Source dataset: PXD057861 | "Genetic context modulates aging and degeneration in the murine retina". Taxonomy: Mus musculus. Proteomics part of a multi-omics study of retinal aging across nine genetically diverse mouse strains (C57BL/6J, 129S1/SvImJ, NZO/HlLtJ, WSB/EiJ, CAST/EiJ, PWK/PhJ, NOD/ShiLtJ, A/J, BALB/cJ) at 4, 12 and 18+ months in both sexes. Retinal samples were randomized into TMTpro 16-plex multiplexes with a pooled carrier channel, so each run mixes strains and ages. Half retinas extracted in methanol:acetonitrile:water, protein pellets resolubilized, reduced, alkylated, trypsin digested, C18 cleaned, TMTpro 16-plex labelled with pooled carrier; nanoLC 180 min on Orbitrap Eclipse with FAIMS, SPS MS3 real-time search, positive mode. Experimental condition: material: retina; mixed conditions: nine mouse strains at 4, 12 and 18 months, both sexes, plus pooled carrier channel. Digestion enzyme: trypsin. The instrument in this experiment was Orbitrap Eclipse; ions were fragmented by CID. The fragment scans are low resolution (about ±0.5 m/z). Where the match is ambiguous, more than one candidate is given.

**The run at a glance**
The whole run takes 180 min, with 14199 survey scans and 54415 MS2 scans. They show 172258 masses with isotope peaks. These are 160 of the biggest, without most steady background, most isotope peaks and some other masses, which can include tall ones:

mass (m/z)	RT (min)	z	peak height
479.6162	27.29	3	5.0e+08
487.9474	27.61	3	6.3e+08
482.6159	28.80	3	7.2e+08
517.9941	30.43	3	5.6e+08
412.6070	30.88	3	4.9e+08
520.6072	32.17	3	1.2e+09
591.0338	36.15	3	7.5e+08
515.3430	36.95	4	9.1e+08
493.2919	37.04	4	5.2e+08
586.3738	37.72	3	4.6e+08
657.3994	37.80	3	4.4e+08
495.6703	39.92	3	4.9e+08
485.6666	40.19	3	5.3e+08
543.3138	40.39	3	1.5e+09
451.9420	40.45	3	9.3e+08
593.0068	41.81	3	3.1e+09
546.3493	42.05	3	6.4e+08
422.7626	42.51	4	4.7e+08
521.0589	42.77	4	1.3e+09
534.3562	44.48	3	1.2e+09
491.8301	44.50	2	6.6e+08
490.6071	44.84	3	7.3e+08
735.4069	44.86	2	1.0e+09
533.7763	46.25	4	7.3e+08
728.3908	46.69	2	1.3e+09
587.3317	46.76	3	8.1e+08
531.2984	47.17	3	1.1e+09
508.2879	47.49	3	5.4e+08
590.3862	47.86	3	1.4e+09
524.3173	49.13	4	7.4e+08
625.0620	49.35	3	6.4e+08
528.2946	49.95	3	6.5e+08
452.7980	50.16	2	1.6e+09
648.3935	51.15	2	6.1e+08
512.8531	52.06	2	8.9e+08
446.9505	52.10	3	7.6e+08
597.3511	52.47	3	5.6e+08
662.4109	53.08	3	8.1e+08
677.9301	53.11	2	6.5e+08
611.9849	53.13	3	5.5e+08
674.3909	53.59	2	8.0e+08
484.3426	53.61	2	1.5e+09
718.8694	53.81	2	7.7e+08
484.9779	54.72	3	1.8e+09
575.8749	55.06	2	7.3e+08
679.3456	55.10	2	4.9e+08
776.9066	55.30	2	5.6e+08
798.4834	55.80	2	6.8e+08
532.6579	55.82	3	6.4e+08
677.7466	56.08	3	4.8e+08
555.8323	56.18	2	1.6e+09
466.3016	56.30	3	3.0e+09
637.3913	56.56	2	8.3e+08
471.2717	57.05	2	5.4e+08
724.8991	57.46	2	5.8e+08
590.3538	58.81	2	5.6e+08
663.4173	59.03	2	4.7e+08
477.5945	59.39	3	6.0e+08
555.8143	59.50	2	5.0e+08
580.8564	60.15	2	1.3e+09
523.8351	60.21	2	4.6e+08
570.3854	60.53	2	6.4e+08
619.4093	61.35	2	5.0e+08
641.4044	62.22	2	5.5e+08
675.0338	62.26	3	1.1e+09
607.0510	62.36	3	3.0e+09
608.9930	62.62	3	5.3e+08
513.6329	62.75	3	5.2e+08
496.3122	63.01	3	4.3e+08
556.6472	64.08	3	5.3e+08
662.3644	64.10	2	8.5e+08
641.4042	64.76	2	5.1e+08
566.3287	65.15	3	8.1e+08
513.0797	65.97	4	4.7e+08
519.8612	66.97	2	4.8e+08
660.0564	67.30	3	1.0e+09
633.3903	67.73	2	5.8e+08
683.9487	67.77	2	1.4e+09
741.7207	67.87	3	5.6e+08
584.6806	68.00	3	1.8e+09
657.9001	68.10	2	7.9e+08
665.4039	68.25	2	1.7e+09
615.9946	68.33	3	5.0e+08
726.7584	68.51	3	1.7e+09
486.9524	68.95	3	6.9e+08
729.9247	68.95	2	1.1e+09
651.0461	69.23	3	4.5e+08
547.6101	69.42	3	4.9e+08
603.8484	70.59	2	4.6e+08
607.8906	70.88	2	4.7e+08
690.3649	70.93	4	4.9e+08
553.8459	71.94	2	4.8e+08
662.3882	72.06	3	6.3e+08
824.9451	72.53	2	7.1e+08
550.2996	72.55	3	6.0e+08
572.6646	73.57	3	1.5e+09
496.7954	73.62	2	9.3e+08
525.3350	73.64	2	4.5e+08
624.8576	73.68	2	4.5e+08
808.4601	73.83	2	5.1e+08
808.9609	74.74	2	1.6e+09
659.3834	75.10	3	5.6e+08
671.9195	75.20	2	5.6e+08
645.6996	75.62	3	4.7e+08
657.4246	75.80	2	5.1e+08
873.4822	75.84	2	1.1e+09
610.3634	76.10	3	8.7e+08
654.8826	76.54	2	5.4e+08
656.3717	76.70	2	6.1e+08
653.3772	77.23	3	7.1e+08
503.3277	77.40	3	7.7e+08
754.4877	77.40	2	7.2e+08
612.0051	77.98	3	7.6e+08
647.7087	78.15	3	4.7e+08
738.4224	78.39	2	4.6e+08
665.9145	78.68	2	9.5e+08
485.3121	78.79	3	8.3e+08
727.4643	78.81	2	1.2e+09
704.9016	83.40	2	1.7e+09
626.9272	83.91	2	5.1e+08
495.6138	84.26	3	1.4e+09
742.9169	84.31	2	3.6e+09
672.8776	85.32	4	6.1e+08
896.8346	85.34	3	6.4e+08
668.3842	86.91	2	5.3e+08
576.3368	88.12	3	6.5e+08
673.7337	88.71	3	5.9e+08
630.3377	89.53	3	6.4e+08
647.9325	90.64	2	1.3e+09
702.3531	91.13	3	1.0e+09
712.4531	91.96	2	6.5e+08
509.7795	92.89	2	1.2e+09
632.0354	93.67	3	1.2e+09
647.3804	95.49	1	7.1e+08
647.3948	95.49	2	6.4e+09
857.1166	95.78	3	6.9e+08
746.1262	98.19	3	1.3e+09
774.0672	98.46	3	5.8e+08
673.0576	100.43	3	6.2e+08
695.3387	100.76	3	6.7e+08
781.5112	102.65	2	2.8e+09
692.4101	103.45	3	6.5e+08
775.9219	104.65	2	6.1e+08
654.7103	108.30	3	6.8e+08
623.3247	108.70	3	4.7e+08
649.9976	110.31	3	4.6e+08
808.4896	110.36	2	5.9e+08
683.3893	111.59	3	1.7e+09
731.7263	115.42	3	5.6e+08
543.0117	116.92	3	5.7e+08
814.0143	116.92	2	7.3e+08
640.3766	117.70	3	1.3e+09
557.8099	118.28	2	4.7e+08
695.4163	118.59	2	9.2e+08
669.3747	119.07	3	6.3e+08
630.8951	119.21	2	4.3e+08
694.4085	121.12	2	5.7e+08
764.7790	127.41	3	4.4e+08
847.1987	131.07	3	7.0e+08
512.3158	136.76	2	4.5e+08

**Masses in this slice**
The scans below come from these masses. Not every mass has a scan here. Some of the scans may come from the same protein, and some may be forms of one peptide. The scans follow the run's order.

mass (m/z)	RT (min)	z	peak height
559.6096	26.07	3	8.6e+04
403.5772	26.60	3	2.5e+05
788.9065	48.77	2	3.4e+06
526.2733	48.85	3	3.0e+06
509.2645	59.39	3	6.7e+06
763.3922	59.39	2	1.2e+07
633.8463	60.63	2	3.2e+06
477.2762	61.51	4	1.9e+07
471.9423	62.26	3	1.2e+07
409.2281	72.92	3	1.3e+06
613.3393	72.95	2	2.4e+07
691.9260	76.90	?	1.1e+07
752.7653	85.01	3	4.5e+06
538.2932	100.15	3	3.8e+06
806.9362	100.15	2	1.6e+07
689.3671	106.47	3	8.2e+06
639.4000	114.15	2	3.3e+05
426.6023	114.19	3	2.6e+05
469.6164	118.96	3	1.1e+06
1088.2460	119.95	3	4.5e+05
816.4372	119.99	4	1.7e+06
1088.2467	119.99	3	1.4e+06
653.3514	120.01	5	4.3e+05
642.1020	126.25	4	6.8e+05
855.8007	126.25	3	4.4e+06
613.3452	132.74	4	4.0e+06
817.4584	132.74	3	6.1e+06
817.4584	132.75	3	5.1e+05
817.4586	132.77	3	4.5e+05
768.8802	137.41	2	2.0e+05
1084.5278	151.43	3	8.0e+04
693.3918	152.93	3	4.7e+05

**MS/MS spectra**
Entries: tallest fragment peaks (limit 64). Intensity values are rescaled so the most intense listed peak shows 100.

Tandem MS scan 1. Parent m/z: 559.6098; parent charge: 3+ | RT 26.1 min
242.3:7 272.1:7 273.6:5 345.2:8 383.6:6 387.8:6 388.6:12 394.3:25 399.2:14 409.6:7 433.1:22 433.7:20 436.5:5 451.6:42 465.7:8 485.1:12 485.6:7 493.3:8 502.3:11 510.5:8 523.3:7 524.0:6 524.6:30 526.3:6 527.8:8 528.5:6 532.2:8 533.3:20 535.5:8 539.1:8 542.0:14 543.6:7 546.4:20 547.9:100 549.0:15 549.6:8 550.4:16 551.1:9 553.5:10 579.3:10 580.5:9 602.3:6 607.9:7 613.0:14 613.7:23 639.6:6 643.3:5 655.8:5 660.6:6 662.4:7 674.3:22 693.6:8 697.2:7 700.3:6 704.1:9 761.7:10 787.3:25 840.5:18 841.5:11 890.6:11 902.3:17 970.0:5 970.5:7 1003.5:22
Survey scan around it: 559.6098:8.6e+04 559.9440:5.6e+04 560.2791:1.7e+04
Best hit: [+304.2071]-QLQTDSGDEHSR
Confidence: confident, 99%
Assigned peaks:
242.3 7 ?
272.1 7 ?
273.6 5 ?
345.2 8 ?
383.6 6 ?
387.8 6 ?
388.6 12 ?
394.3 25 y7++
399.2 14 y3+
409.6 7 ?
433.1 22 ?
433.7 20 ?
436.5 5 ?
451.6 42 y8++
465.7 8 ?
485.1 12 ?
485.6 7 ?
493.3 8 ?
502.3 11 y9++
510.5 8 ?
523.3 7 ?
524.0 6 ?
524.6 30 ?
526.3 6 ?
527.8 8 ?
528.5 6 ?
532.2 8 ?
533.3 20 ?
535.5 8 ?
539.1 8 ?
542.0 14 ?
543.6 7 ?
546.4 20 b2+
547.9 100 ?
549.0 15 ?
549.6 8 ?
550.4 16 ?
551.1 9 ?
553.5 10 ?
579.3 10 ?
580.5 9 ?
602.3 6 ?
607.9 7 ?
613.0 14 ?
613.7 23 ?
639.6 6 ?
643.3 5 y5+
655.8 5 ?
660.6 6 ?
662.4 7 ?
674.3 22 b3+
693.6 8 ?
697.2 7 ?
700.3 6 y6+
704.1 9 ?
761.7 10 ?
787.3 25 y7+
840.5 18 ?
841.5 11 ?
890.6 11 b5+
902.3 17 y8+
970.0 5 ?
970.5 7 ?
1003.5 22 y9+

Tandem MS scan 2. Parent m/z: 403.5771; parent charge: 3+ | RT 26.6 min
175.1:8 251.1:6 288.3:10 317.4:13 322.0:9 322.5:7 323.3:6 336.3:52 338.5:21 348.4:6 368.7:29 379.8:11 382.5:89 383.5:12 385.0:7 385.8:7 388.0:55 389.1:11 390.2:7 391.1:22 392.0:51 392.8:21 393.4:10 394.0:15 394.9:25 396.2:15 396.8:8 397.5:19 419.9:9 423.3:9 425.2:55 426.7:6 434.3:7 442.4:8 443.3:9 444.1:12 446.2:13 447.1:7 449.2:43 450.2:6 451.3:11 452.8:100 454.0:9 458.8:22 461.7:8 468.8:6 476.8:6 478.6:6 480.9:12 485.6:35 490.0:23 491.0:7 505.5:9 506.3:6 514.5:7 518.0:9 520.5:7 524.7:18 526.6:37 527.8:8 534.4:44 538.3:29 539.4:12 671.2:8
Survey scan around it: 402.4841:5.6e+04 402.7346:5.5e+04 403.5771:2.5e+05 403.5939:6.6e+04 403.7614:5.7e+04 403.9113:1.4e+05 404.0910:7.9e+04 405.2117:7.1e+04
Best hit: [+304.2071]-TQHLHLR
Confidence: fairly confident, 95%
Assigned peaks:
175.1 8 y1+
251.1 6 ?
288.3 10 y2+
317.4 13 ?
322.0 9 ?
322.5 7 ?
323.3 6 ?
336.3 52 b3++
338.5 21 y5++
348.4 6 ?
368.7 29 ?
379.8 11 ?
382.5 89 ?
383.5 12 ?
385.0 7 ?
385.8 7 ?
388.0 55 ?
389.1 11 ?
390.2 7 ?
391.1 22 ?
392.0 51 ?
392.8 21 ?
393.4 10 ?
394.0 15 ?
394.9 25 ?
396.2 15 ?
396.8 8 ?
397.5 19 ?
419.9 9 ?
423.3 9 ?
425.2 55 y3+
426.7 6 ?
434.3 7 ?
442.4 8 ?
443.3 9 ?
444.1 12 ?
446.2 13 ?
447.1 7 ?
449.2 43 ?
450.2 6 ?
451.3 11 ?
452.8 100 ?
454.0 9 ?
458.8 22 ?
461.7 8 ?
468.8 6 ?
476.8 6 ?
478.6 6 ?
480.9 12 ?
485.6 35 ?
490.0 23 ?
491.0 7 ?
505.5 9 ?
506.3 6 ?
514.5 7 ?
518.0 9 b6++
520.5 7 ?
524.7 18 ?
526.6 37 ?
527.8 8 ?
534.4 44 b2+
538.3 29 y4+
539.4 12 y4+ isotope
671.2 8 b3+

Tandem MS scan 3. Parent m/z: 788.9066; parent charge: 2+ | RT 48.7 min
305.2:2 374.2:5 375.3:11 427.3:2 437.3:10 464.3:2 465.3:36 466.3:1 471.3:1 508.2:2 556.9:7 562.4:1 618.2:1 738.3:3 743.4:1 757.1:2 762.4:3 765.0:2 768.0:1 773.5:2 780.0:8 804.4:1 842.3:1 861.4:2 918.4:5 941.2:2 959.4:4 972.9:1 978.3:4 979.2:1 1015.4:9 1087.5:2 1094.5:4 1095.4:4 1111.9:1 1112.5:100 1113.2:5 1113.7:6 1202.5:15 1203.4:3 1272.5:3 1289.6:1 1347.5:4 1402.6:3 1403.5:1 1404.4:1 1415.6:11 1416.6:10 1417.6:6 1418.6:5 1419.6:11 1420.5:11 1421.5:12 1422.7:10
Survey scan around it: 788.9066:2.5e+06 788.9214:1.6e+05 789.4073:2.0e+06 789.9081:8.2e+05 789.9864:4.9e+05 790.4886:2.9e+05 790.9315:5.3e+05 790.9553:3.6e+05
Best hit: [+304.2071]-C[+57.0215]PPGGSVQDSLR
Confidence: confident, 99%
Assigned peaks:
305.2 2 ?
374.2 5 ?
375.3 11 y3+
427.3 2 ?
437.3 10 a1+
464.3 2 ?
465.3 36 b1+
466.3 1 b1+ isotope
471.3 1 ?
508.2 2 ?
556.9 7 y11++
562.4 1 ?
618.2 1 ?
738.3 3 ?
743.4 1 ?
757.1 2 ?
762.4 3 ?
765.0 2 ?
768.0 1 ?
773.5 2 b5+
780.0 8 parent-H2O++
804.4 1 ?
842.3 1 b6-H2O+
861.4 2 ?
918.4 5 y9+
941.2 2 ?
959.4 4 b7+
972.9 1 ?
978.3 4 ?
979.2 1 ?
1015.4 9 y10+
1087.5 2 b8+
1094.5 4 y11-H2O+
1095.4 4 ?
1111.9 1 ?
1112.5 100 y11+
1113.2 5 ?
1113.7 6 ?
1202.5 15 b9+
1203.4 3 b9+ isotope
1272.5 3 b10-NH3+
1289.6 1 b10+
1347.5 4 ?
1402.6 3 b11+
1403.5 1 b11+ isotope
1404.4 1 ?
1415.6 11 ?
1416.6 10 ?
1417.6 6 ?
1418.6 5 ?
1419.6 11 ?
1420.5 11 ?
1421.5 12 ?
1422.7 10 ?

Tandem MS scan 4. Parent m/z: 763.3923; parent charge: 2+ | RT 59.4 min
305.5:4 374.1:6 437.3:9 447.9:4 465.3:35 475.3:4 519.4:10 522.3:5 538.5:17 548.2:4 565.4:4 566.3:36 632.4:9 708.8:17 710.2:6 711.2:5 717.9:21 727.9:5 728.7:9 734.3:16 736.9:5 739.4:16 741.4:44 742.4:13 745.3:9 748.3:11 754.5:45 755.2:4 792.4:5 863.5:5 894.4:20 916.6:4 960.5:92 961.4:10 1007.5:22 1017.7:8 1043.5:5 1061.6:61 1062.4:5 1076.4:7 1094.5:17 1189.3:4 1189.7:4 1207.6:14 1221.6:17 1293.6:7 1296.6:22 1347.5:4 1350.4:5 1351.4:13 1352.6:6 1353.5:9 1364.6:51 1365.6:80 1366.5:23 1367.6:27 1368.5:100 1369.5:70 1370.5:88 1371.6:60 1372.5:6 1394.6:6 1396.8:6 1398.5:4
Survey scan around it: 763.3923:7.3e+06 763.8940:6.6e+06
Best hit: [+304.2071]-C[+57.0215]TPAC[+57.0215]ISLGSR
Confidence: confident, 99%
Assigned peaks:
305.5 4 ?
374.1 6 ?
437.3 9 a1+
447.9 4 ?
465.3 35 b1+
475.3 4 ?
519.4 10 y5+
522.3 5 y10-H2O++
538.5 17 ?
548.2 4 b2-H2O+
565.4 4 ?
566.3 36 b2+
632.4 9 y6+
708.8 17 ?
710.2 6 ?
711.2 5 ?
717.9 21 ?
727.9 5 ?
728.7 9 ?
734.3 16 b4+
736.9 5 ?
739.4 16 ?
741.4 44 ?
742.4 13 ?
745.3 9 ?
748.3 11 ?
754.5 45 parent-H2O++
755.2 4 ?
792.4 5 y7+
863.5 5 y8+
894.4 20 b5+
916.6 4 ?
960.5 92 y9+
961.4 10 y9+ isotope
1007.5 22 b6+
1017.7 8 ?
1043.5 5 y10-H2O+
1061.6 61 y10+
1062.4 5 y10+ isotope
1076.4 7 b7-H2O+
1094.5 17 b7+
1189.3 4 ?
1189.7 4 b8-H2O+
1207.6 14 b8+
1221.6 17 ?
1293.6 7 ?
1296.6 22 ?
1347.5 4 ?
1350.4 5 ?
1351.4 13 ?
1352.6 6 ?
1353.5 9 ?
1364.6 51 ?
1365.6 80 ?
1366.5 23 ?
1367.6 27 ?
1368.5 100 ?
1369.5 70 ?
1370.5 88 ?
1371.6 60 ?
1372.5 6 ?
1394.6 6 ?
1396.8 6 ?
1398.5 4 ?

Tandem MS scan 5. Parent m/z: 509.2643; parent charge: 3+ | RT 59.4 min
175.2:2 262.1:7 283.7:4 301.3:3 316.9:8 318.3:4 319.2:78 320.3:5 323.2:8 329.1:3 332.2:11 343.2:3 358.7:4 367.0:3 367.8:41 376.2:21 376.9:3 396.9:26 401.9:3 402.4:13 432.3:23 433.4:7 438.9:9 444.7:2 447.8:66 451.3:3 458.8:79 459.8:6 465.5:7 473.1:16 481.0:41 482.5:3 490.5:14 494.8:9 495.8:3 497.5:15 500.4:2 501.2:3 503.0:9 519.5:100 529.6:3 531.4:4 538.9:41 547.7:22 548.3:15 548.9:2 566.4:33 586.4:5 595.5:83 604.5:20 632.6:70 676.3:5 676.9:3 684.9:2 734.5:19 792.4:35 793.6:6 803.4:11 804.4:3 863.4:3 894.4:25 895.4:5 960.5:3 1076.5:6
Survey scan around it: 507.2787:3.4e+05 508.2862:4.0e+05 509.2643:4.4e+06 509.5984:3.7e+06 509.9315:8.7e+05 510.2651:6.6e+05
The same neutral mass as scan 4, in a different charge state and at about the same time. Shared peaks include scan 4's b1+, b2+, b4+, b5+, y5+, y7+, y8+ and y9+.
Best hit: [+304.2071]-C[+57.0215]TPAC[+57.0215]ISLGSR
Confidence: confident, 99%
Assigned peaks:
175.2 2 y1+
262.1 7 y2+
283.7 4 ?
301.3 3 y3-H2O+
316.9 8 y6++
318.3 4 ?
319.2 78 y3+
320.3 5 ?
323.2 8 ?
329.1 3 ?
332.2 11 b3++
343.2 3 ?
358.7 4 ?
367.0 3 ?
367.8 41 b4++
376.2 21 ?
376.9 3 ?
396.9 26 y7++
401.9 3 ?
402.4 13 ?
432.3 23 y4+ or y8++
433.4 7 ?
438.9 9 b5-H2O++
444.7 2 ?
447.8 66 b5++
451.3 3 ?
458.8 79 ?
459.8 6 ?
465.5 7 b1+
473.1 16 ?
481.0 41 y9++
482.5 3 ?
490.5 14 ?
494.8 9 ?
495.8 3 ?
497.5 15 ?
500.4 2 ?
501.2 3 ?
503.0 9 ?
519.5 100 y5+
529.6 3 ?
531.4 4 y10++
538.9 41 b7-H2O++
547.7 22 b7++
548.3 15 ?
548.9 2 ?
566.4 33 b2+
586.4 5 ?
595.5 83 b8-H2O++
604.5 20 b8++
632.6 70 y6+ or b9++
676.3 5 ?
676.9 3 ?
684.9 2 ?
734.5 19 b4+
792.4 35 y7+
793.6 6 y7+ isotope
803.4 11 ?
804.4 3 ?
863.4 3 y8+
894.4 25 b5+
895.4 5 b5+ isotope
960.5 3 y9+
1076.5 6 ?

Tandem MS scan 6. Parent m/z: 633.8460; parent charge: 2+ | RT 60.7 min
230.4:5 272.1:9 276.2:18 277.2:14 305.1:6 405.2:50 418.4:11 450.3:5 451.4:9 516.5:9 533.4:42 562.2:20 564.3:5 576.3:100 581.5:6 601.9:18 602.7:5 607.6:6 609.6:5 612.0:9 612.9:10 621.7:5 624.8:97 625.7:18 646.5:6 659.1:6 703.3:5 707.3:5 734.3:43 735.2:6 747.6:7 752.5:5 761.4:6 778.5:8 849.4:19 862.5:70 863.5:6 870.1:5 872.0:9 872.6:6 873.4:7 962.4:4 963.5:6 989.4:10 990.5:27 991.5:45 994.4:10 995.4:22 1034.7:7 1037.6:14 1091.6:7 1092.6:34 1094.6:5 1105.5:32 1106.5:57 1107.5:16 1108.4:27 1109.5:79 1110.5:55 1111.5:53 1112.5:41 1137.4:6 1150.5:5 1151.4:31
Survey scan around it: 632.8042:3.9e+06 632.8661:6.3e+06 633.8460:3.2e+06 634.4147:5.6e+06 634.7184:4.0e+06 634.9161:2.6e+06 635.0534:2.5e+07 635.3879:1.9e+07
Best hit: [+304.2071]-IDITDTER
Confidence: confident, 99%
Assigned peaks:
230.4 5 ?
272.1 9 ?
276.2 18 ?
277.2 14 ?
305.1 6 ?
405.2 50 y3+
418.4 11 b1+
450.3 5 ?
451.4 9 ?
516.5 9 ?
533.4 42 b2+
562.2 20 ?
564.3 5 ?
576.3 100 ?
581.5 6 ?
601.9 18 ?
602.7 5 ?
607.6 6 ?
609.6 5 ?
612.0 9 ?
612.9 10 ?
621.7 5 ?
624.8 97 parent-H2O++
625.7 18 ?
646.5 6 b3+
659.1 6 ?
703.3 5 ?
707.3 5 ?
734.3 43 y6+
735.2 6 y6+ isotope
747.6 7 ?
752.5 5 ?
761.4 6 ?
778.5 8 ?
849.4 19 y7+
862.5 70 b5+
863.5 6 b5+ isotope
870.1 5 ?
872.0 9 ?
872.6 6 ?
873.4 7 ?
962.4 4 ?
963.5 6 b6+
989.4 10 ?
990.5 27 ?
991.5 45 ?
994.4 10 ?
995.4 22 ?
1034.7 7 ?
1037.6 14 ?
1091.6 7 ?
1092.6 34 b7+
1094.6 5 ?
1105.5 32 ?
1106.5 57 ?
1107.5 16 ?
1108.4 27 ?
1109.5 79 ?
1110.5 55 ?
1111.5 53 ?
1112.5 41 ?
1137.4 6 ?
1150.5 5 ?
1151.4 31 ?

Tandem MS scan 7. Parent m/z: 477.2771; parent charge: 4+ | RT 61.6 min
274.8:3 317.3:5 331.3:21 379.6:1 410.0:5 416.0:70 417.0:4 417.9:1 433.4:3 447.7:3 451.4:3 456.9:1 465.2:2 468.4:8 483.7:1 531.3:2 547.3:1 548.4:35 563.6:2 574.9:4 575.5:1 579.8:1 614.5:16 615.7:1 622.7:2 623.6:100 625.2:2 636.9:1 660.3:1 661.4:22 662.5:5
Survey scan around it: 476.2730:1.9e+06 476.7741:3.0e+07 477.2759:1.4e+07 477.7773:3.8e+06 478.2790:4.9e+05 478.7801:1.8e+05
Best hit: [+304.2071]-QDLPSLDEK[+304.2071]PR
Confidence: confident, 99%
Assigned peaks:
274.8 3 ?
317.3 5 ?
331.3 21 b3++
379.6 1 ?
410.0 5 ?
416.0 70 y8+++
417.0 4 ?
417.9 1 ?
433.4 3 b1+
447.7 3 ?
451.4 3 ?
456.9 1 ?
465.2 2 ?
468.4 8 ?
483.7 1 ?
531.3 2 ?
547.3 1 ?
548.4 35 b2+
563.6 2 ?
574.9 4 y7++
575.5 1 ?
579.8 1 ?
614.5 16 y8-H2O++
615.7 1 ?
622.7 2 ?
623.6 100 y8++
625.2 2 ?
636.9 1 ?
660.3 1 ?
661.4 22 b3+
662.5 5 b3+ isotope

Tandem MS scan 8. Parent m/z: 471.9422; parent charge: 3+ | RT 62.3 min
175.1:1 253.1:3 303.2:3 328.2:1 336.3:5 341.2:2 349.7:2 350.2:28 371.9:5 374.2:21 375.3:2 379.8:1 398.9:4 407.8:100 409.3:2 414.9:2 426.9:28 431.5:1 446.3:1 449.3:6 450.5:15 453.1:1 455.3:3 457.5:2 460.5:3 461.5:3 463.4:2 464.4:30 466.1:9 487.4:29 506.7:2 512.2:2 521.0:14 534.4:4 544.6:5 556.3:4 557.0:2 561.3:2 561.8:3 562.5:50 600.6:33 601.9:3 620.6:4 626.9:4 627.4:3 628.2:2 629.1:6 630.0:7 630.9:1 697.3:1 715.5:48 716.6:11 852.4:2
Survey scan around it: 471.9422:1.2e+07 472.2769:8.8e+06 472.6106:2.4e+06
Best hit: [+304.2071]-GSLHDLLAQR
Confidence: confident, 99%
Assigned peaks:
175.1 1 ?
253.1 3 ?
303.2 3 y2+
328.2 1 ?
336.3 5 ?
341.2 2 ?
349.7 2 ?
350.2 28 b4++
371.9 5 ?
374.2 21 y3+
375.3 2 y3+ isotope
379.8 1 ?
398.9 4 b5-H2O++
407.8 100 b5++
409.3 2 ?
414.9 2 ?
426.9 28 y7++
431.5 1 ?
446.3 1 ?
449.3 6 b2+
450.5 15 ?
453.1 1 ?
455.3 3 ?
457.5 2 ?
460.5 3 ?
461.5 3 ?
463.4 2 ?
464.4 30 b6++
466.1 9 parent-H2O+++
487.4 29 y4+
506.7 2 ?
512.2 2 ?
521.0 14 b7++
534.4 4 a3+
544.6 5 ?
556.3 4 ?
557.0 2 ?
561.3 2 ?
561.8 3 ?
562.5 50 b3+
600.6 33 y5+
601.9 3 ?
620.6 4 b9++
626.9 4 ?
627.4 3 ?
628.2 2 ?
629.1 6 ?
630.0 7 ?
630.9 1 ?
697.3 1 ?
715.5 48 y6+
716.6 11 y6+ isotope
852.4 2 ?

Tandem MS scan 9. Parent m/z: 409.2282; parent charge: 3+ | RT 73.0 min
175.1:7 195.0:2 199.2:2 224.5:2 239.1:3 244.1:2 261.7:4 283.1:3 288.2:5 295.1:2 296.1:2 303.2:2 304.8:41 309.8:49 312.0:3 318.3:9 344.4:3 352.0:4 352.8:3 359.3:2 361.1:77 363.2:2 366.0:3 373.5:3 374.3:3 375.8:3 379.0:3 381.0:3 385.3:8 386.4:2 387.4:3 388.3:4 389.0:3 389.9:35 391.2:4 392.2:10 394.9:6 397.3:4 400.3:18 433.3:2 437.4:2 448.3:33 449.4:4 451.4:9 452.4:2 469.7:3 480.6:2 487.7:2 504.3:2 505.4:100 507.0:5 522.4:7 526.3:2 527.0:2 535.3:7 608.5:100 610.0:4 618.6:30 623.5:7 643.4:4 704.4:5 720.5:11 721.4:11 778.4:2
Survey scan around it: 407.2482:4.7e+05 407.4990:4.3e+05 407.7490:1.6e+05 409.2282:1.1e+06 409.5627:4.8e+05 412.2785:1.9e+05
Best hit: [+304.2071]-SILC[+57.0215]C[+57.0215]LR
Confidence: fairly confident, 95%
Assigned peaks:
175.1 7 y1+
195.0 2 ?
199.2 2 ?
224.5 2 ?
239.1 3 ?
244.1 2 ?
261.7 4 ?
283.1 3 ?
288.2 5 y2+
295.1 2 ?
296.1 2 ?
303.2 2 ?
304.8 41 y4++
309.8 49 b3++
312.0 3 ?
318.3 9 ?
344.4 3 ?
352.0 4 ?
352.8 3 ?
359.3 2 ?
361.1 77 y5++
363.2 2 ?
366.0 3 ?
373.5 3 ?
374.3 3 ?
375.8 3 ?
379.0 3 ?
381.0 3 ?
385.3 8 ?
386.4 2 ?
387.4 3 ?
388.3 4 ?
389.0 3 ?
389.9 35 b4++
391.2 4 ?
392.2 10 b1+
394.9 6 ?
397.3 4 ?
400.3 18 ?
433.3 2 ?
437.4 2 ?
448.3 33 y3+
449.4 4 y3+ isotope
451.4 9 ?
452.4 2 ?
469.7 3 ?
480.6 2 ?
487.7 2 ?
504.3 2 ?
505.4 100 b2+
507.0 5 ?
522.4 7 ?
526.3 2 ?
527.0 2 ?
535.3 7 ?
608.5 100 y4+
610.0 4 ?
618.6 30 b3+
623.5 7 ?
643.4 4 ?
704.4 5 ?
720.5 11 ?
721.4 11 y5+
778.4 2 ?

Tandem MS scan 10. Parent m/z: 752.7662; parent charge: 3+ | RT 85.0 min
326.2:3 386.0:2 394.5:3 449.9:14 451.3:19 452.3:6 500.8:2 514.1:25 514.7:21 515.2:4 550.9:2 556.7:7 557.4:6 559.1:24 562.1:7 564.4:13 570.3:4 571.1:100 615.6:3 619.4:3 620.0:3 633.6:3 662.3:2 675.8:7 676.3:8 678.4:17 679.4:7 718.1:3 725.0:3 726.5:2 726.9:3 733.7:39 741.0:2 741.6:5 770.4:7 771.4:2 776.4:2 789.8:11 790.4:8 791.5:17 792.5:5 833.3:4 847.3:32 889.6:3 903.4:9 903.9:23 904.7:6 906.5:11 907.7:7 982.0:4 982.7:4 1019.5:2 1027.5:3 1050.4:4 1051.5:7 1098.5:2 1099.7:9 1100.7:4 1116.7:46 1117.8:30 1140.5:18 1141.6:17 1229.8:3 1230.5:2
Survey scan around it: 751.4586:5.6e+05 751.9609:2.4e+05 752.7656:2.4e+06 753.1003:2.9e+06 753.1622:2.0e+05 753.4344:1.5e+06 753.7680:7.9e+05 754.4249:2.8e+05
Best hit: [+304.2071]-AQEHQELPLDLNLK[+304.2071]
Confidence: confident, 99%
Assigned peaks:
326.2 3 ?
386.0 2 ?
394.5 3 ?
449.9 14 b5++
451.3 19 y1+
452.3 6 y1+ isotope
500.8 2 ?
514.1 25 b6++
514.7 21 ?
515.2 4 ?
550.9 2 ?
556.7 7 ?
557.4 6 ?
559.1 24 y7++
562.1 7 ?
564.4 13 y2+
570.3 4 ?
571.1 100 b7++
615.6 3 y8++
619.4 3 b8++
620.0 3 ?
633.6 3 ?
662.3 2 ?
675.8 7 ?
676.3 8 b9++
678.4 17 y3+
679.4 7 y3+ isotope
718.1 3 ?
725.0 3 ?
726.5 2 ?
726.9 3 ?
733.7 39 b10++
741.0 2 ?
741.6 5 ?
770.4 7 b4+
771.4 2 b4+ isotope
776.4 2 ?
789.8 11 b11++
790.4 8 ?
791.5 17 y4+
792.5 5 y4+ isotope
833.3 4 ?
847.3 32 b12++
889.6 3 ?
903.4 9 ?
903.9 23 b13++
904.7 6 ?
906.5 11 y5+
907.7 7 y5+ isotope
982.0 4 ?
982.7 4 ?
1019.5 2 y6+
1027.5 3 b6+
1050.4 4 ?
1051.5 7 ?
1098.5 2 ?
1099.7 9 y7-NH3+
1100.7 4 y7-NH3+ isotope
1116.7 46 y7+
1117.8 30 y7+ isotope
1140.5 18 b7+
1141.6 17 ?
1229.8 3 y8+
1230.5 2 ?

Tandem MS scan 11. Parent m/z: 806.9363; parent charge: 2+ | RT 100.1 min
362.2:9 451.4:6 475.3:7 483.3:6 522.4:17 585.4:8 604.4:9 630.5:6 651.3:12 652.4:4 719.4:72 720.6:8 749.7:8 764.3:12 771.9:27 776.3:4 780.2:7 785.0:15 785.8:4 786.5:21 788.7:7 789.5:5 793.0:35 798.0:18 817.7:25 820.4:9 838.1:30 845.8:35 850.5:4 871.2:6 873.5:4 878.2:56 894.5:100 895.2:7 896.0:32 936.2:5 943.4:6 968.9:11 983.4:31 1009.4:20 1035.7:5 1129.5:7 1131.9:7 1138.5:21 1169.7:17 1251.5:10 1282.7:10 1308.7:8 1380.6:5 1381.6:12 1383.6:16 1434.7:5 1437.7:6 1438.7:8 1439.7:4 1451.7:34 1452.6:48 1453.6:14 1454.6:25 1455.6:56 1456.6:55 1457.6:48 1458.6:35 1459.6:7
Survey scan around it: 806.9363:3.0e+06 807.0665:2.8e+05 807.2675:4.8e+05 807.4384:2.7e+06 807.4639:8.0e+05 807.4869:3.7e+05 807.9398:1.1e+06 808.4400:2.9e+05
Best hit: [+304.2071]-GIEDTYWLVGR
Confidence: confident, 99%
Assigned peaks:
362.2 9 b1+
451.4 6 ?
475.3 7 b2+
483.3 6 ?
522.4 17 ?
585.4 8 ?
604.4 9 b3+
630.5 6 y5+
651.3 12 ?
652.4 4 ?
719.4 72 b4+
720.6 8 ?
749.7 8 ?
764.3 12 ?
771.9 27 ?
776.3 4 ?
780.2 7 ?
785.0 15 ?
785.8 4 ?
786.5 21 ?
788.7 7 ?
789.5 5 ?
793.0 35 ?
798.0 18 parent-H2O++
817.7 25 ?
820.4 9 b5+
838.1 30 ?
845.8 35 ?
850.5 4 ?
871.2 6 ?
873.5 4 ?
878.2 56 ?
894.5 100 y7+
895.2 7 ?
896.0 32 ?
936.2 5 ?
943.4 6 ?
968.9 11 ?
983.4 31 b6+
1009.4 20 y8+
1035.7 5 ?
1129.5 7 ?
1131.9 7 ?
1138.5 21 y9+
1169.7 17 b7+
1251.5 10 y10+
1282.7 10 b8+
1308.7 8 ?
1380.6 5 ?
1381.6 12 b9+
1383.6 16 ?
1434.7 5 ?
1437.7 6 ?
1438.7 8 b10+
1439.7 4 b10+ isotope
1451.7 34 ?
1452.6 48 ?
1453.6 14 ?
1454.6 25 ?
1455.6 56 ?
1456.6 55 ?
1457.6 48 ?
1458.6 35 ?
1459.6 7 ?

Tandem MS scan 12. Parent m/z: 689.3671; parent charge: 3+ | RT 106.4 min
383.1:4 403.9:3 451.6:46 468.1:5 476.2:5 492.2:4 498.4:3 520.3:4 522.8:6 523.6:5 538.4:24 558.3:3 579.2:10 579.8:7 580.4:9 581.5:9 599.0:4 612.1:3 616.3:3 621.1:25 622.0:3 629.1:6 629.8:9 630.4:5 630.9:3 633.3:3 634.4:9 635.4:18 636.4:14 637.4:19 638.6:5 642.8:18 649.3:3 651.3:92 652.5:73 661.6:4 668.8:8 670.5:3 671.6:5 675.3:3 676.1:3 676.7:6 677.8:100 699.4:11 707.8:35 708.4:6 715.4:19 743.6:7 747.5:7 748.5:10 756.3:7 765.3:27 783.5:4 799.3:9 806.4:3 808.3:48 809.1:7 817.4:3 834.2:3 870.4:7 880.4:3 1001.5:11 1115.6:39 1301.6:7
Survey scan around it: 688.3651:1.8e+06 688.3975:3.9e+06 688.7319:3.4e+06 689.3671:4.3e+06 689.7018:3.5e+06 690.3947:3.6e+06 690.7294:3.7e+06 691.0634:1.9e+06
Best hit: [+304.2071]-YISDSMNWLNSK[+304.2071]
Confidence: confident, 99%
Assigned peaks:
383.1 4 ?
403.9 3 ?
451.6 46 y1+
468.1 5 ?
476.2 5 ?
492.2 4 ?
498.4 3 ?
520.3 4 ?
522.8 6 ?
523.6 5 ?
538.4 24 y2+
558.3 3 ?
579.2 10 ?
579.8 7 ?
580.4 9 ?
581.5 9 ?
599.0 4 y7++
612.1 3 ?
616.3 3 ?
621.1 25 ?
622.0 3 ?
629.1 6 ?
629.8 9 ?
630.4 5 ?
630.9 3 ?
633.3 3 ?
634.4 9 y3-H2O+
635.4 18 y3-NH3+
636.4 14 ?
637.4 19 ?
638.6 5 ?
642.8 18 y8++ or b8-H2O++
649.3 3 ?
651.3 92 b8++
652.5 73 ?
661.6 4 ?
668.8 8 ?
670.5 3 ?
671.6 5 ?
675.3 3 ?
676.1 3 ?
676.7 6 ?
677.8 100 ?
699.4 11 ?
707.8 35 b9++
708.4 6 ?
715.4 19 ?
743.6 7 y10++
747.5 7 y4-H2O+
748.5 10 y4-NH3+
756.3 7 ?
765.3 27 ?
783.5 4 b4+
799.3 9 ?
806.4 3 ?
808.3 48 b11++
809.1 7 ?
817.4 3 ?
834.2 3 ?
870.4 7 b5+
880.4 3 ?
1001.5 11 b6+
1115.6 39 b7+
1301.6 7 b8+

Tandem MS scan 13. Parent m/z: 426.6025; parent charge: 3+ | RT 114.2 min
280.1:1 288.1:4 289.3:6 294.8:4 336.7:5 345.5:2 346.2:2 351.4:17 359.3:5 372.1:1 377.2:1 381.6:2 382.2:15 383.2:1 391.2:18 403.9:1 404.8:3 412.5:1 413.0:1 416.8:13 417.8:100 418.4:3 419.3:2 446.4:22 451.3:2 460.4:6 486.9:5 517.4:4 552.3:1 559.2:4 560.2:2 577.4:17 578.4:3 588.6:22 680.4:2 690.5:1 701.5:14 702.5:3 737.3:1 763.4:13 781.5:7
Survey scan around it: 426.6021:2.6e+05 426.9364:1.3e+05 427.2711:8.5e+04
Best hit: [+304.2071]-LVALMSAIR
Confidence: confident, 99%
Assigned peaks:
280.1 1 ?
288.1 4 y2+
289.3 6 y5++
294.8 4 ?
336.7 5 ?
345.5 2 ?
346.2 2 ?
351.4 17 b4++
359.3 5 y3+
372.1 1 ?
377.2 1 ?
381.6 2 ?
382.2 15 ?
383.2 1 ?
391.2 18 ?
403.9 1 ?
404.8 3 ?
412.5 1 ?
413.0 1 ?
416.8 13 b5++
417.8 100 ?
418.4 3 b1+
419.3 2 ?
446.4 22 y4+
451.3 2 ?
460.4 6 b6++
486.9 5 b7-H2O++
517.4 4 b2+
552.3 1 ?
559.2 4 ?
560.2 2 ?
577.4 17 y5+
578.4 3 y5+ isotope
588.6 22 b3+
680.4 2 ?
690.5 1 ?
701.5 14 b4+
702.5 3 b4+ isotope
737.3 1 ?
763.4 13 ?
781.5 7 ?

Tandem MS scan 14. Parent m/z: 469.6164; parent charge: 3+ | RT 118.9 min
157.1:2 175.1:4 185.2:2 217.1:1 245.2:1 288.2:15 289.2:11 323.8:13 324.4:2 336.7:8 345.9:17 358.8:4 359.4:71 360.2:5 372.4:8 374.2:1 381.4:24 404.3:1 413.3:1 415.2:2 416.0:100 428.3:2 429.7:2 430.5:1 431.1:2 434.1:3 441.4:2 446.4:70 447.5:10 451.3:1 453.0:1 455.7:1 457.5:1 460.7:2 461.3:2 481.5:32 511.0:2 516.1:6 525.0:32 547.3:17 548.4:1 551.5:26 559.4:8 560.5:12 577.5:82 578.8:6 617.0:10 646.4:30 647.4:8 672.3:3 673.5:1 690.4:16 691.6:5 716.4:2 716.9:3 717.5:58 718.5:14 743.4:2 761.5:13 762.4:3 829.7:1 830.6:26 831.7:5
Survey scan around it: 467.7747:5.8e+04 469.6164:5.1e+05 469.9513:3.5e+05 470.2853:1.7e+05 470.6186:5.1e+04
Against scan 13, this peptide measures about 129.04 Da heavier. The peaks in common include that scan's y2+, y3+, y4+ and y5+. Moved by the same mass, divided by the ion's charge: scan 13's b1+ to 547.3 (b2+ here), b2+ to 646.4 (b3+ here), b3+ to 717.5 (b4+ here), b4+ to 830.6 (b5+ here), b4++ to 416.0 (b5++ here).
Best hit: [+304.2071]-ELVALMSAIR
Confidence: confident, 99%
Assigned peaks:
157.1 2 ?
175.1 4 y1+
185.2 2 ?
217.1 1 ?
245.2 1 ?
288.2 15 y2+
289.2 11 ?
323.8 13 b3++
324.4 2 ?
336.7 8 y6-H2O++
345.9 17 y6++
358.8 4 ?
359.4 71 y3+
360.2 5 y3+ isotope
372.4 8 y7-H2O++
374.2 1 ?
381.4 24 y7++
404.3 1 ?
413.3 1 ?
415.2 2 ?
416.0 100 b5++
428.3 2 ?
429.7 2 ?
430.5 1 ?
431.1 2 ?
434.1 3 ?
441.4 2 ?
446.4 70 y4+
447.5 10 y4+ isotope
451.3 1 ?
453.0 1 ?
455.7 1 ?
457.5 1 ?
460.7 2 ?
461.3 2 ?
481.5 32 b6++
511.0 2 ?
516.1 6 b7-H2O++
525.0 32 b7++
547.3 17 b2+
548.4 1 b2+ isotope
551.5 26 b8-H2O++
559.4 8 y5-H2O+
560.5 12 b8++
577.5 82 y5+
578.8 6 ?
617.0 10 b9++
646.4 30 b3+
647.4 8 b3+ isotope
672.3 3 ?
673.5 1 ?
690.4 16 y6+
691.6 5 ?
716.4 2 ?
716.9 3 ?
717.5 58 b4+
718.5 14 b4+ isotope
743.4 2 ?
761.5 13 y7+
762.4 3 y7+ isotope
829.7 1 ?
830.6 26 b5+
831.7 5 b5+ isotope

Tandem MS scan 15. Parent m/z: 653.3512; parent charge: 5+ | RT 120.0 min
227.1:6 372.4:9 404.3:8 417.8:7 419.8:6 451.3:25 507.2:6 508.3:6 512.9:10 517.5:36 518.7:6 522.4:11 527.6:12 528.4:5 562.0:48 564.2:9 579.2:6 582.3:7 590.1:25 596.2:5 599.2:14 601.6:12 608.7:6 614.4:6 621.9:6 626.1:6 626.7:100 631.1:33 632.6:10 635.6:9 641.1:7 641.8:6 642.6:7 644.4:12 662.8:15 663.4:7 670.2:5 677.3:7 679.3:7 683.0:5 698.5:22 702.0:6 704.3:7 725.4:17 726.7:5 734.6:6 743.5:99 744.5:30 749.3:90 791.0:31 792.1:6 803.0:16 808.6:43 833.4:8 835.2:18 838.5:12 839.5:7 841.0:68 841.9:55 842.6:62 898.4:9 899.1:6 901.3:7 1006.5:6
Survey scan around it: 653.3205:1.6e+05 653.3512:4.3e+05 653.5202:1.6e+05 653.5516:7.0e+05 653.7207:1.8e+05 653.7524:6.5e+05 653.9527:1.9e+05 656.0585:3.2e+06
Best hit: [+304.2071]-VLPEPPSAEDQLWTAPELLRDPSLER
Confidence: fairly confident, 90%
Assigned peaks:
227.1 6 ?
372.4 9 b4++
404.3 8 ?
417.8 7 ?
419.8 6 ?
451.3 25 ?
507.2 6 ?
508.3 6 ?
512.9 10 ?
517.5 36 b2+
518.7 6 b2+ isotope
522.4 11 ?
527.6 12 ?
528.4 5 ?
562.0 48 y14+++
564.2 9 ?
579.2 6 ?
582.3 7 ?
590.1 25 ?
596.2 5 ?
599.2 14 ?
601.6 12 y5+
608.7 6 ?
614.4 6 ?
621.9 6 ?
626.1 6 ?
626.7 100 ?
631.1 33 ?
632.6 10 ?
635.6 9 ?
641.1 7 ?
641.8 6 ?
642.6 7 ?
644.4 12 ?
662.8 15 ?
663.4 7 ?
670.2 5 ?
677.3 7 ?
679.3 7 ?
683.0 5 ?
698.5 22 y6-H2O+ or y12++
702.0 6 ?
704.3 7 ?
725.4 17 ?
726.7 5 ?
734.6 6 ?
743.5 99 b4+
744.5 30 b4+ isotope
749.3 90 y13++
791.0 31 ?
792.1 6 ?
803.0 16 ?
808.6 43 y21+++
833.4 8 ?
835.2 18 ?
838.5 12 ?
839.5 7 ?
841.0 68 y22+++
841.9 55 ?
842.6 62 ?
898.4 9 ?
899.1 6 ?
901.3 7 ?
1006.5 6 ?

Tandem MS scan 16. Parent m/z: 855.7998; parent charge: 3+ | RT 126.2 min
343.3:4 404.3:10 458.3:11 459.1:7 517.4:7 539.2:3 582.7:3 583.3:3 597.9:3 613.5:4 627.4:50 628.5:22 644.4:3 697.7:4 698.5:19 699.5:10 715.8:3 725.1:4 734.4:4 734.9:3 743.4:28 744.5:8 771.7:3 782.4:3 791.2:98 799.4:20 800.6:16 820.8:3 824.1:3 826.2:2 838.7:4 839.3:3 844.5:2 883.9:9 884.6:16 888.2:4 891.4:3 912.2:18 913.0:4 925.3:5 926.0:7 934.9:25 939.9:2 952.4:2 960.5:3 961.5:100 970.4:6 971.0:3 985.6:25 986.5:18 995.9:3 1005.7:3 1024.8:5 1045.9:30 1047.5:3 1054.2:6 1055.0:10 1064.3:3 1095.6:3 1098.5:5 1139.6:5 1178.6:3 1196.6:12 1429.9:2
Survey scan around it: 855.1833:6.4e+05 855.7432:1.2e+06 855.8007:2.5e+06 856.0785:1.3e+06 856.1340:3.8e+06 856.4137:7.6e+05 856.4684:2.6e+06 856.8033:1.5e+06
Best hit: [+304.2071]-VLPEPPSAEDQLWTAPELLR
Confidence: confident, 99%
Assigned peaks:
343.3 4 ?
404.3 10 b1+
458.3 11 ?
459.1 7 ?
517.4 7 b2+
539.2 3 ?
582.7 3 ?
583.3 3 ?
597.9 3 ?
613.5 4 ?
627.4 50 y5+
628.5 22 y5+ isotope
644.4 3 ?
697.7 4 ?
698.5 19 y6+
699.5 10 y6+ isotope
715.8 3 ?
725.1 4 ?
734.4 4 b11++
734.9 3 ?
743.4 28 b4+
744.5 8 b4+ isotope
771.7 3 ?
782.4 3 ?
791.2 98 b12++
799.4 20 y7+
800.6 16 ?
820.8 3 ?
824.1 3 ?
826.2 2 ?
838.7 4 ?
839.3 3 ?
844.5 2 ?
883.9 9 b13++
884.6 16 ?
888.2 4 ?
891.4 3 ?
912.2 18 y16++
913.0 4 ?
925.3 5 ?
926.0 7 ?
934.9 25 b14++
939.9 2 ?
952.4 2 ?
960.5 3 ?
961.5 100 b15-H2O++
970.4 6 ?
971.0 3 ?
985.6 25 y8+
986.5 18 y8+ isotope
995.9 3 ?
1005.7 3 ?
1024.8 5 b7+
1045.9 30 ?
1047.5 3 ?
1054.2 6 ?
1055.0 10 ?
1064.3 3 ?
1095.6 3 b8+
1098.5 5 ?
1139.6 5 ?
1178.6 3 ?
1196.6 12 b19++ or a9+
1429.9 2 ?

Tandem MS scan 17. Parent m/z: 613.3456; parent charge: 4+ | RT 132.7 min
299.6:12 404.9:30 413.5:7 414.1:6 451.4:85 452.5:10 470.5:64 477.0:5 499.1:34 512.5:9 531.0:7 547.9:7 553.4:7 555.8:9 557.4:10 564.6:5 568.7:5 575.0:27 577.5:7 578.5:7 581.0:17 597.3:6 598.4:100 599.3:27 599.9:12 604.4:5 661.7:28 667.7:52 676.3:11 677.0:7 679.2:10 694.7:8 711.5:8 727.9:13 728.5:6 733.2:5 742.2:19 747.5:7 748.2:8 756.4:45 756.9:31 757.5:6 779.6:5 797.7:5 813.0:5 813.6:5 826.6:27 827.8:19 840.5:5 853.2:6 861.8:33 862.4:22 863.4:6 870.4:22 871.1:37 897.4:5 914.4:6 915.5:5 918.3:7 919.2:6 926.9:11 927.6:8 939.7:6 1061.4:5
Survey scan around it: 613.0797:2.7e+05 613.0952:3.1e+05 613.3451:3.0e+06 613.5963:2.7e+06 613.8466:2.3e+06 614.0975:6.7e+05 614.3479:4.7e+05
Best hit: [+304.2071]-MAATFIGNSTAIQELFK[+304.2071]
Confidence: confident, 99%
Assigned peaks:
299.6 12 y2++
404.9 30 ?
413.5 7 ?
414.1 6 ?
451.4 85 y1+
452.5 10 y1+ isotope
470.5 64 b6++
477.0 5 ?
499.1 34 ?
512.5 9 ?
531.0 7 ?
547.9 7 ?
553.4 7 ?
555.8 9 b8++
557.4 10 ?
564.6 5 ?
568.7 5 ?
575.0 27 ?
577.5 7 ?
578.5 7 ?
581.0 17 ?
597.3 6 ?
598.4 100 y2+
599.3 27 ?
599.9 12 ?
604.4 5 ?
661.7 28 ?
667.7 52 ?
676.3 11 b11-H2O++
677.0 7 ?
679.2 10 b4+
694.7 8 ?
711.5 8 y3+
727.9 13 y10++
728.5 6 ?
733.2 5 ?
742.2 19 b12++
747.5 7 ?
748.2 8 ?
756.4 45 y11++
756.9 31 ?
757.5 6 ?
779.6 5 ?
797.7 5 ?
813.0 5 y12++
813.6 5 ?
826.6 27 b5+
827.8 19 ?
840.5 5 y4+
853.2 6 ?
861.8 33 b14-H2O++
862.4 22 ?
863.4 6 ?
870.4 22 b14++
871.1 37 ?
897.4 5 ?
914.4 6 ?
915.5 5 ?
918.3 7 ?
919.2 6 ?
926.9 11 b15++
927.6 8 ?
939.7 6 b6+
1061.4 5 ?

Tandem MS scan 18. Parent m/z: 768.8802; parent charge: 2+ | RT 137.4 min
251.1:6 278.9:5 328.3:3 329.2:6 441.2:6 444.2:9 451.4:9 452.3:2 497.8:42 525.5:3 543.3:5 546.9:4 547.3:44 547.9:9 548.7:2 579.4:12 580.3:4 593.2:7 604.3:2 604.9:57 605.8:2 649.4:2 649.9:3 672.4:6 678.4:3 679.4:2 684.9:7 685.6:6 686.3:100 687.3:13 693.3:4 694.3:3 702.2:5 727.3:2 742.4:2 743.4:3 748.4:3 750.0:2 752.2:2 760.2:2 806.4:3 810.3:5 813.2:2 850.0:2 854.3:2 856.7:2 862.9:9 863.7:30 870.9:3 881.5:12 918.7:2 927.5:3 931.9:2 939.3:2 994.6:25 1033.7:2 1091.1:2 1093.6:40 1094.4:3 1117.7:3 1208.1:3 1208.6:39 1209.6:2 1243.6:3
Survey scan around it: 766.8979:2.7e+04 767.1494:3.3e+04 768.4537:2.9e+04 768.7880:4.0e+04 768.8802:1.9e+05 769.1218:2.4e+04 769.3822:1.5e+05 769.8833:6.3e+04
Best hit: [+304.2071]-NFDEALVDYF
Confidence: confident, 99%
Assigned peaks:
251.1 6 ?
278.9 5 ?
328.3 3 ?
329.2 6 y2+
441.2 6 ?
444.2 9 y3+
451.4 9 ?
452.3 2 ?
497.8 42 ?
525.5 3 ?
543.3 5 y4+
546.9 4 ?
547.3 44 ?
547.9 9 ?
548.7 2 ?
579.4 12 ?
580.3 4 ?
593.2 7 ?
604.3 2 ?
604.9 57 ?
605.8 2 ?
649.4 2 ?
649.9 3 ?
672.4 6 ?
678.4 3 ?
679.4 2 ?
684.9 7 ?
685.6 6 ?
686.3 100 ?
687.3 13 ?
693.3 4 ?
694.3 3 ?
702.2 5 ?
727.3 2 ?
742.4 2 ?
743.4 3 ?
748.4 3 ?
750.0 2 ?
752.2 2 ?
760.2 2 ?
806.4 3 ?
810.3 5 b4+
813.2 2 ?
850.0 2 ?
854.3 2 ?
856.7 2 ?
862.9 9 ?
863.7 30 ?
870.9 3 ?
881.5 12 b5+
918.7 2 ?
927.5 3 ?
931.9 2 ?
939.3 2 ?
994.6 25 b6+
1033.7 2 ?
1091.1 2 ?
1093.6 40 b7+
1094.4 3 ?
1117.7 3 ?
1208.1 3 ?
1208.6 39 b8+
1209.6 2 b8+ isotope
1243.6 3 ?

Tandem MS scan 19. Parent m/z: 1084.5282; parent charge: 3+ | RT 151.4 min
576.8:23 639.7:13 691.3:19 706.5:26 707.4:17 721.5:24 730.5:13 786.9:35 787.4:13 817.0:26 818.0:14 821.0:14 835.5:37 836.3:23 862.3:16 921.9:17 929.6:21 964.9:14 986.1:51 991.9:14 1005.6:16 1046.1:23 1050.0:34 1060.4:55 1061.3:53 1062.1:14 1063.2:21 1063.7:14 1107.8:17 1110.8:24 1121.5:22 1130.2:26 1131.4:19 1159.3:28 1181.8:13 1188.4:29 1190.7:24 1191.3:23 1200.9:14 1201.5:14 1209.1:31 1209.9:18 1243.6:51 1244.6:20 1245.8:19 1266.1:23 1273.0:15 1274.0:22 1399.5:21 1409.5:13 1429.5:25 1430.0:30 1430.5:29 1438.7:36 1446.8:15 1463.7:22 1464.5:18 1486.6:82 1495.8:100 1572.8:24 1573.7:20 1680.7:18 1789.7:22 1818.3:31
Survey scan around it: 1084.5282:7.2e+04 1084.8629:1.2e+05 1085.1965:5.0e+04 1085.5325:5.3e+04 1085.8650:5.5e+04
Best hit: [+304.2071]-ATVDPNDILSELSEC[+57.0215]LINQEC[+57.0215]EEIR
Confidence: fairly confident, 90%
Assigned peaks:
576.8 23 ?
639.7 13 ?
691.3 19 b4+
706.5 26 y5+
707.4 17 ?
721.5 24 ?
730.5 13 ?
786.9 35 b12++
787.4 13 ?
817.0 26 ?
818.0 14 ?
821.0 14 ?
835.5 37 y6+
836.3 23 y6+ isotope
862.3 16 ?
921.9 17 ?
929.6 21 ?
964.9 14 ?
986.1 51 ?
991.9 14 ?
1005.6 16 ?
1046.1 23 ?
1050.0 34 ?
1060.4 55 ?
1061.3 53 ?
1062.1 14 ?
1063.2 21 ?
1063.7 14 ?
1107.8 17 ?
1110.8 24 ?
1121.5 22 ?
1130.2 26 ?
1131.4 19 ?
1159.3 28 ?
1181.8 13 ?
1188.4 29 ?
1190.7 24 y9+
1191.3 23 ?
1200.9 14 ?
1201.5 14 ?
1209.1 31 b19++
1209.9 18 ?
1243.6 51 b9+
1244.6 20 b9+ isotope
1245.8 19 ?
1266.1 23 ?
1273.0 15 ?
1274.0 22 b20++
1399.5 21 ?
1409.5 13 b22-H2O++
1429.5 25 ?
1430.0 30 ?
1430.5 29 ?
1438.7 36 y24++
1446.8 15 y11-NH3+
1463.7 22 y11+
1464.5 18 ?
1486.6 82 ?
1495.8 100 ?
1572.8 24 b12+
1573.7 20 b12+ isotope
1680.7 18 ?
1789.7 22 ?
1818.3 31 ?

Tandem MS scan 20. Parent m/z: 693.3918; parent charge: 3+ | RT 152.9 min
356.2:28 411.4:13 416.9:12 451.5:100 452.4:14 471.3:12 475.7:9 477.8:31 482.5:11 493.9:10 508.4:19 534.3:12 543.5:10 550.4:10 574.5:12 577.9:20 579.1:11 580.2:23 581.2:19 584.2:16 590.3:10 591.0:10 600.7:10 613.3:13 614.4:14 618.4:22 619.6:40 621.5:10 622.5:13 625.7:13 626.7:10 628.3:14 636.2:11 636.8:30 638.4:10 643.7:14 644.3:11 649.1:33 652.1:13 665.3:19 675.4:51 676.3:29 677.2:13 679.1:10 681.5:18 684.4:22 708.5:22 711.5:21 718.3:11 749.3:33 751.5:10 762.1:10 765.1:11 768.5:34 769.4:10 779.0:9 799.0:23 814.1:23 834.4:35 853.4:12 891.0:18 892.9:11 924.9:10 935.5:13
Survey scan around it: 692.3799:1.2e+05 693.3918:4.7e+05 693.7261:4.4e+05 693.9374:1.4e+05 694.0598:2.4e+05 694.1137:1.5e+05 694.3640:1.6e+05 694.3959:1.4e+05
Best hit: [+42.0106]-AALLAVNSAASLWGPYK[+304.2071]
Confidence: confident, 99%
Assigned peaks:
356.2 28 ?
411.4 13 b4+
416.9 12 ?
451.5 100 y1+
452.4 14 y1+ isotope
471.3 12 ?
475.7 9 ?
477.8 31 y5++
482.5 11 ?
493.9 10 ?
508.4 19 ?
534.3 12 ?
543.5 10 ?
550.4 10 ?
574.5 12 ?
577.9 20 ?
579.1 11 ?
580.2 23 ?
581.2 19 ?
584.2 16 ?
590.3 10 ?
591.0 10 ?
600.7 10 ?
613.3 13 ?
614.4 14 y2+
618.4 22 ?
619.6 40 ?
621.5 10 ?
622.5 13 ?
625.7 13 ?
626.7 10 ?
628.3 14 ?
636.2 11 ?
636.8 30 ?
638.4 10 ?
643.7 14 ?
644.3 11 ?
649.1 33 y9++
652.1 13 ?
665.3 19 ?
675.4 51 b14-H2O++
676.3 29 ?
677.2 13 ?
679.1 10 ?
681.5 18 ?
684.4 22 b14++
708.5 22 ?
711.5 21 y3+
718.3 11 ?
749.3 33 y11++
751.5 10 ?
762.1 10 ?
765.1 11 ?
768.5 34 y4+
769.4 10 y4+ isotope
779.0 9 ?
799.0 23 y12++
814.1 23 ?
834.4 35 y13++
853.4 12 b9+
891.0 18 y14++
892.9 11 ?
924.9 10 ?
935.5 13 ?

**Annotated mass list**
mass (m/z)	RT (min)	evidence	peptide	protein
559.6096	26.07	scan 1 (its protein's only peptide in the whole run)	[+304.2071]-QLQTDSGDEHSR	Ttc5 (rests on one peptide)
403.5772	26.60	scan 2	[+304.2071]-TQHLHLR	Lta4h
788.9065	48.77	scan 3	[+304.2071]-C[+57.0215]PPGGSVQDSLR	Gucy2e
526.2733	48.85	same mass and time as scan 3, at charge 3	[+304.2071]-C[+57.0215]PPGGSVQDSLR	Gucy2e
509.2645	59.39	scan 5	[+304.2071]-C[+57.0215]TPAC[+57.0215]ISLGSR	Hspa4l
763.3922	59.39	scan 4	[+304.2071]-C[+57.0215]TPAC[+57.0215]ISLGSR	Hspa4l
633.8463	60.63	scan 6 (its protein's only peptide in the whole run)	[+304.2071]-IDITDTER	Cdhr1 (rests on one peptide)
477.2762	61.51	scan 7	[+304.2071]-QDLPSLDEK[+304.2071]PR	Hspa4l
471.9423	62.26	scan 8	[+304.2071]-GSLHDLLAQR	Gucy2e
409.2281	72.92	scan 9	[+304.2071]-SILC[+57.0215]C[+57.0215]LR	Ptges3
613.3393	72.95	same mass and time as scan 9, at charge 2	[+304.2071]-SILC[+57.0215]C[+57.0215]LR	Ptges3
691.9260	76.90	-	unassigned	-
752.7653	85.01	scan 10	[+304.2071]-AQEHQELPLDLNLK[+304.2071]	Gucy2e
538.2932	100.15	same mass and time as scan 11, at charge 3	[+304.2071]-GIEDTYWLVGR	Gucy2e
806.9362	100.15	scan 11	[+304.2071]-GIEDTYWLVGR	Gucy2e
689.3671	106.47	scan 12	[+304.2071]-YISDSMNWLNSK[+304.2071]	Hspa4l
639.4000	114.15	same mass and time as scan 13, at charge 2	[+304.2071]-LVALMSAIR	Lta4h
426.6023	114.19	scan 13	[+304.2071]-LVALMSAIR	Lta4h
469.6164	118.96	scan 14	[+304.2071]-ELVALMSAIR	Lta4h
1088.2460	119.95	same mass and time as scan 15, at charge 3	[+304.2071]-VLPEPPSAEDQLWTAPELLRDPSLER	Gucy2e
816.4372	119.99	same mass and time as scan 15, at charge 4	[+304.2071]-VLPEPPSAEDQLWTAPELLRDPSLER	Gucy2e
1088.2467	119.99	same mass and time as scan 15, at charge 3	[+304.2071]-VLPEPPSAEDQLWTAPELLRDPSLER	Gucy2e
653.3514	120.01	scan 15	[+304.2071]-VLPEPPSAEDQLWTAPELLRDPSLER	Gucy2e
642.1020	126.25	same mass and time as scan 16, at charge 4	[+304.2071]-VLPEPPSAEDQLWTAPELLR	Gucy2e
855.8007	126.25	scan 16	[+304.2071]-VLPEPPSAEDQLWTAPELLR	Gucy2e
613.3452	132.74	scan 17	[+304.2071]-MAATFIGNSTAIQELFK[+304.2071]	Tubb4a
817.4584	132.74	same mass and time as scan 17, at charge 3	[+304.2071]-MAATFIGNSTAIQELFK[+304.2071]	Tubb4a
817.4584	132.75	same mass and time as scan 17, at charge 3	[+304.2071]-MAATFIGNSTAIQELFK[+304.2071]	Tubb4a
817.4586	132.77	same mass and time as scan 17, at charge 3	[+304.2071]-MAATFIGNSTAIQELFK[+304.2071]	Tubb4a
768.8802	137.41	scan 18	[+304.2071]-NFDEALVDYF	Hspa4l
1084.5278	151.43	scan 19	[+304.2071]-ATVDPNDILSELSEC[+57.0215]LINQEC[+57.0215]EEIR	Rigi
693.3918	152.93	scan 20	[+42.0106]-AALLAVNSAASLWGPYK[+304.2071]	Nup205

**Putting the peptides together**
- Scans 2, 13 and 14: 3 peptides of Leukotriene A-4 hydrolase (Lta4h, P24527). These scans cover residues 19-25 and 166-175 of its 611 residues.
- Scans 3, 8, 10, 11, 15 and 16: 6 peptides of Retinal guanylyl cyclase 1 (Gucy2e, P52785). These scans cover residues 318-329, 331-344, 628-637, 699-724 and 1052-1062 of its 1108 residues.
- Scans 4, 5, 7, 12 and 18: 4 peptides of Heat shock 70 kDa protein 4L (Hspa4l, P48722). These scans cover residues 34-44, 186-196, 235-244 and 740-751 of its 838 residues.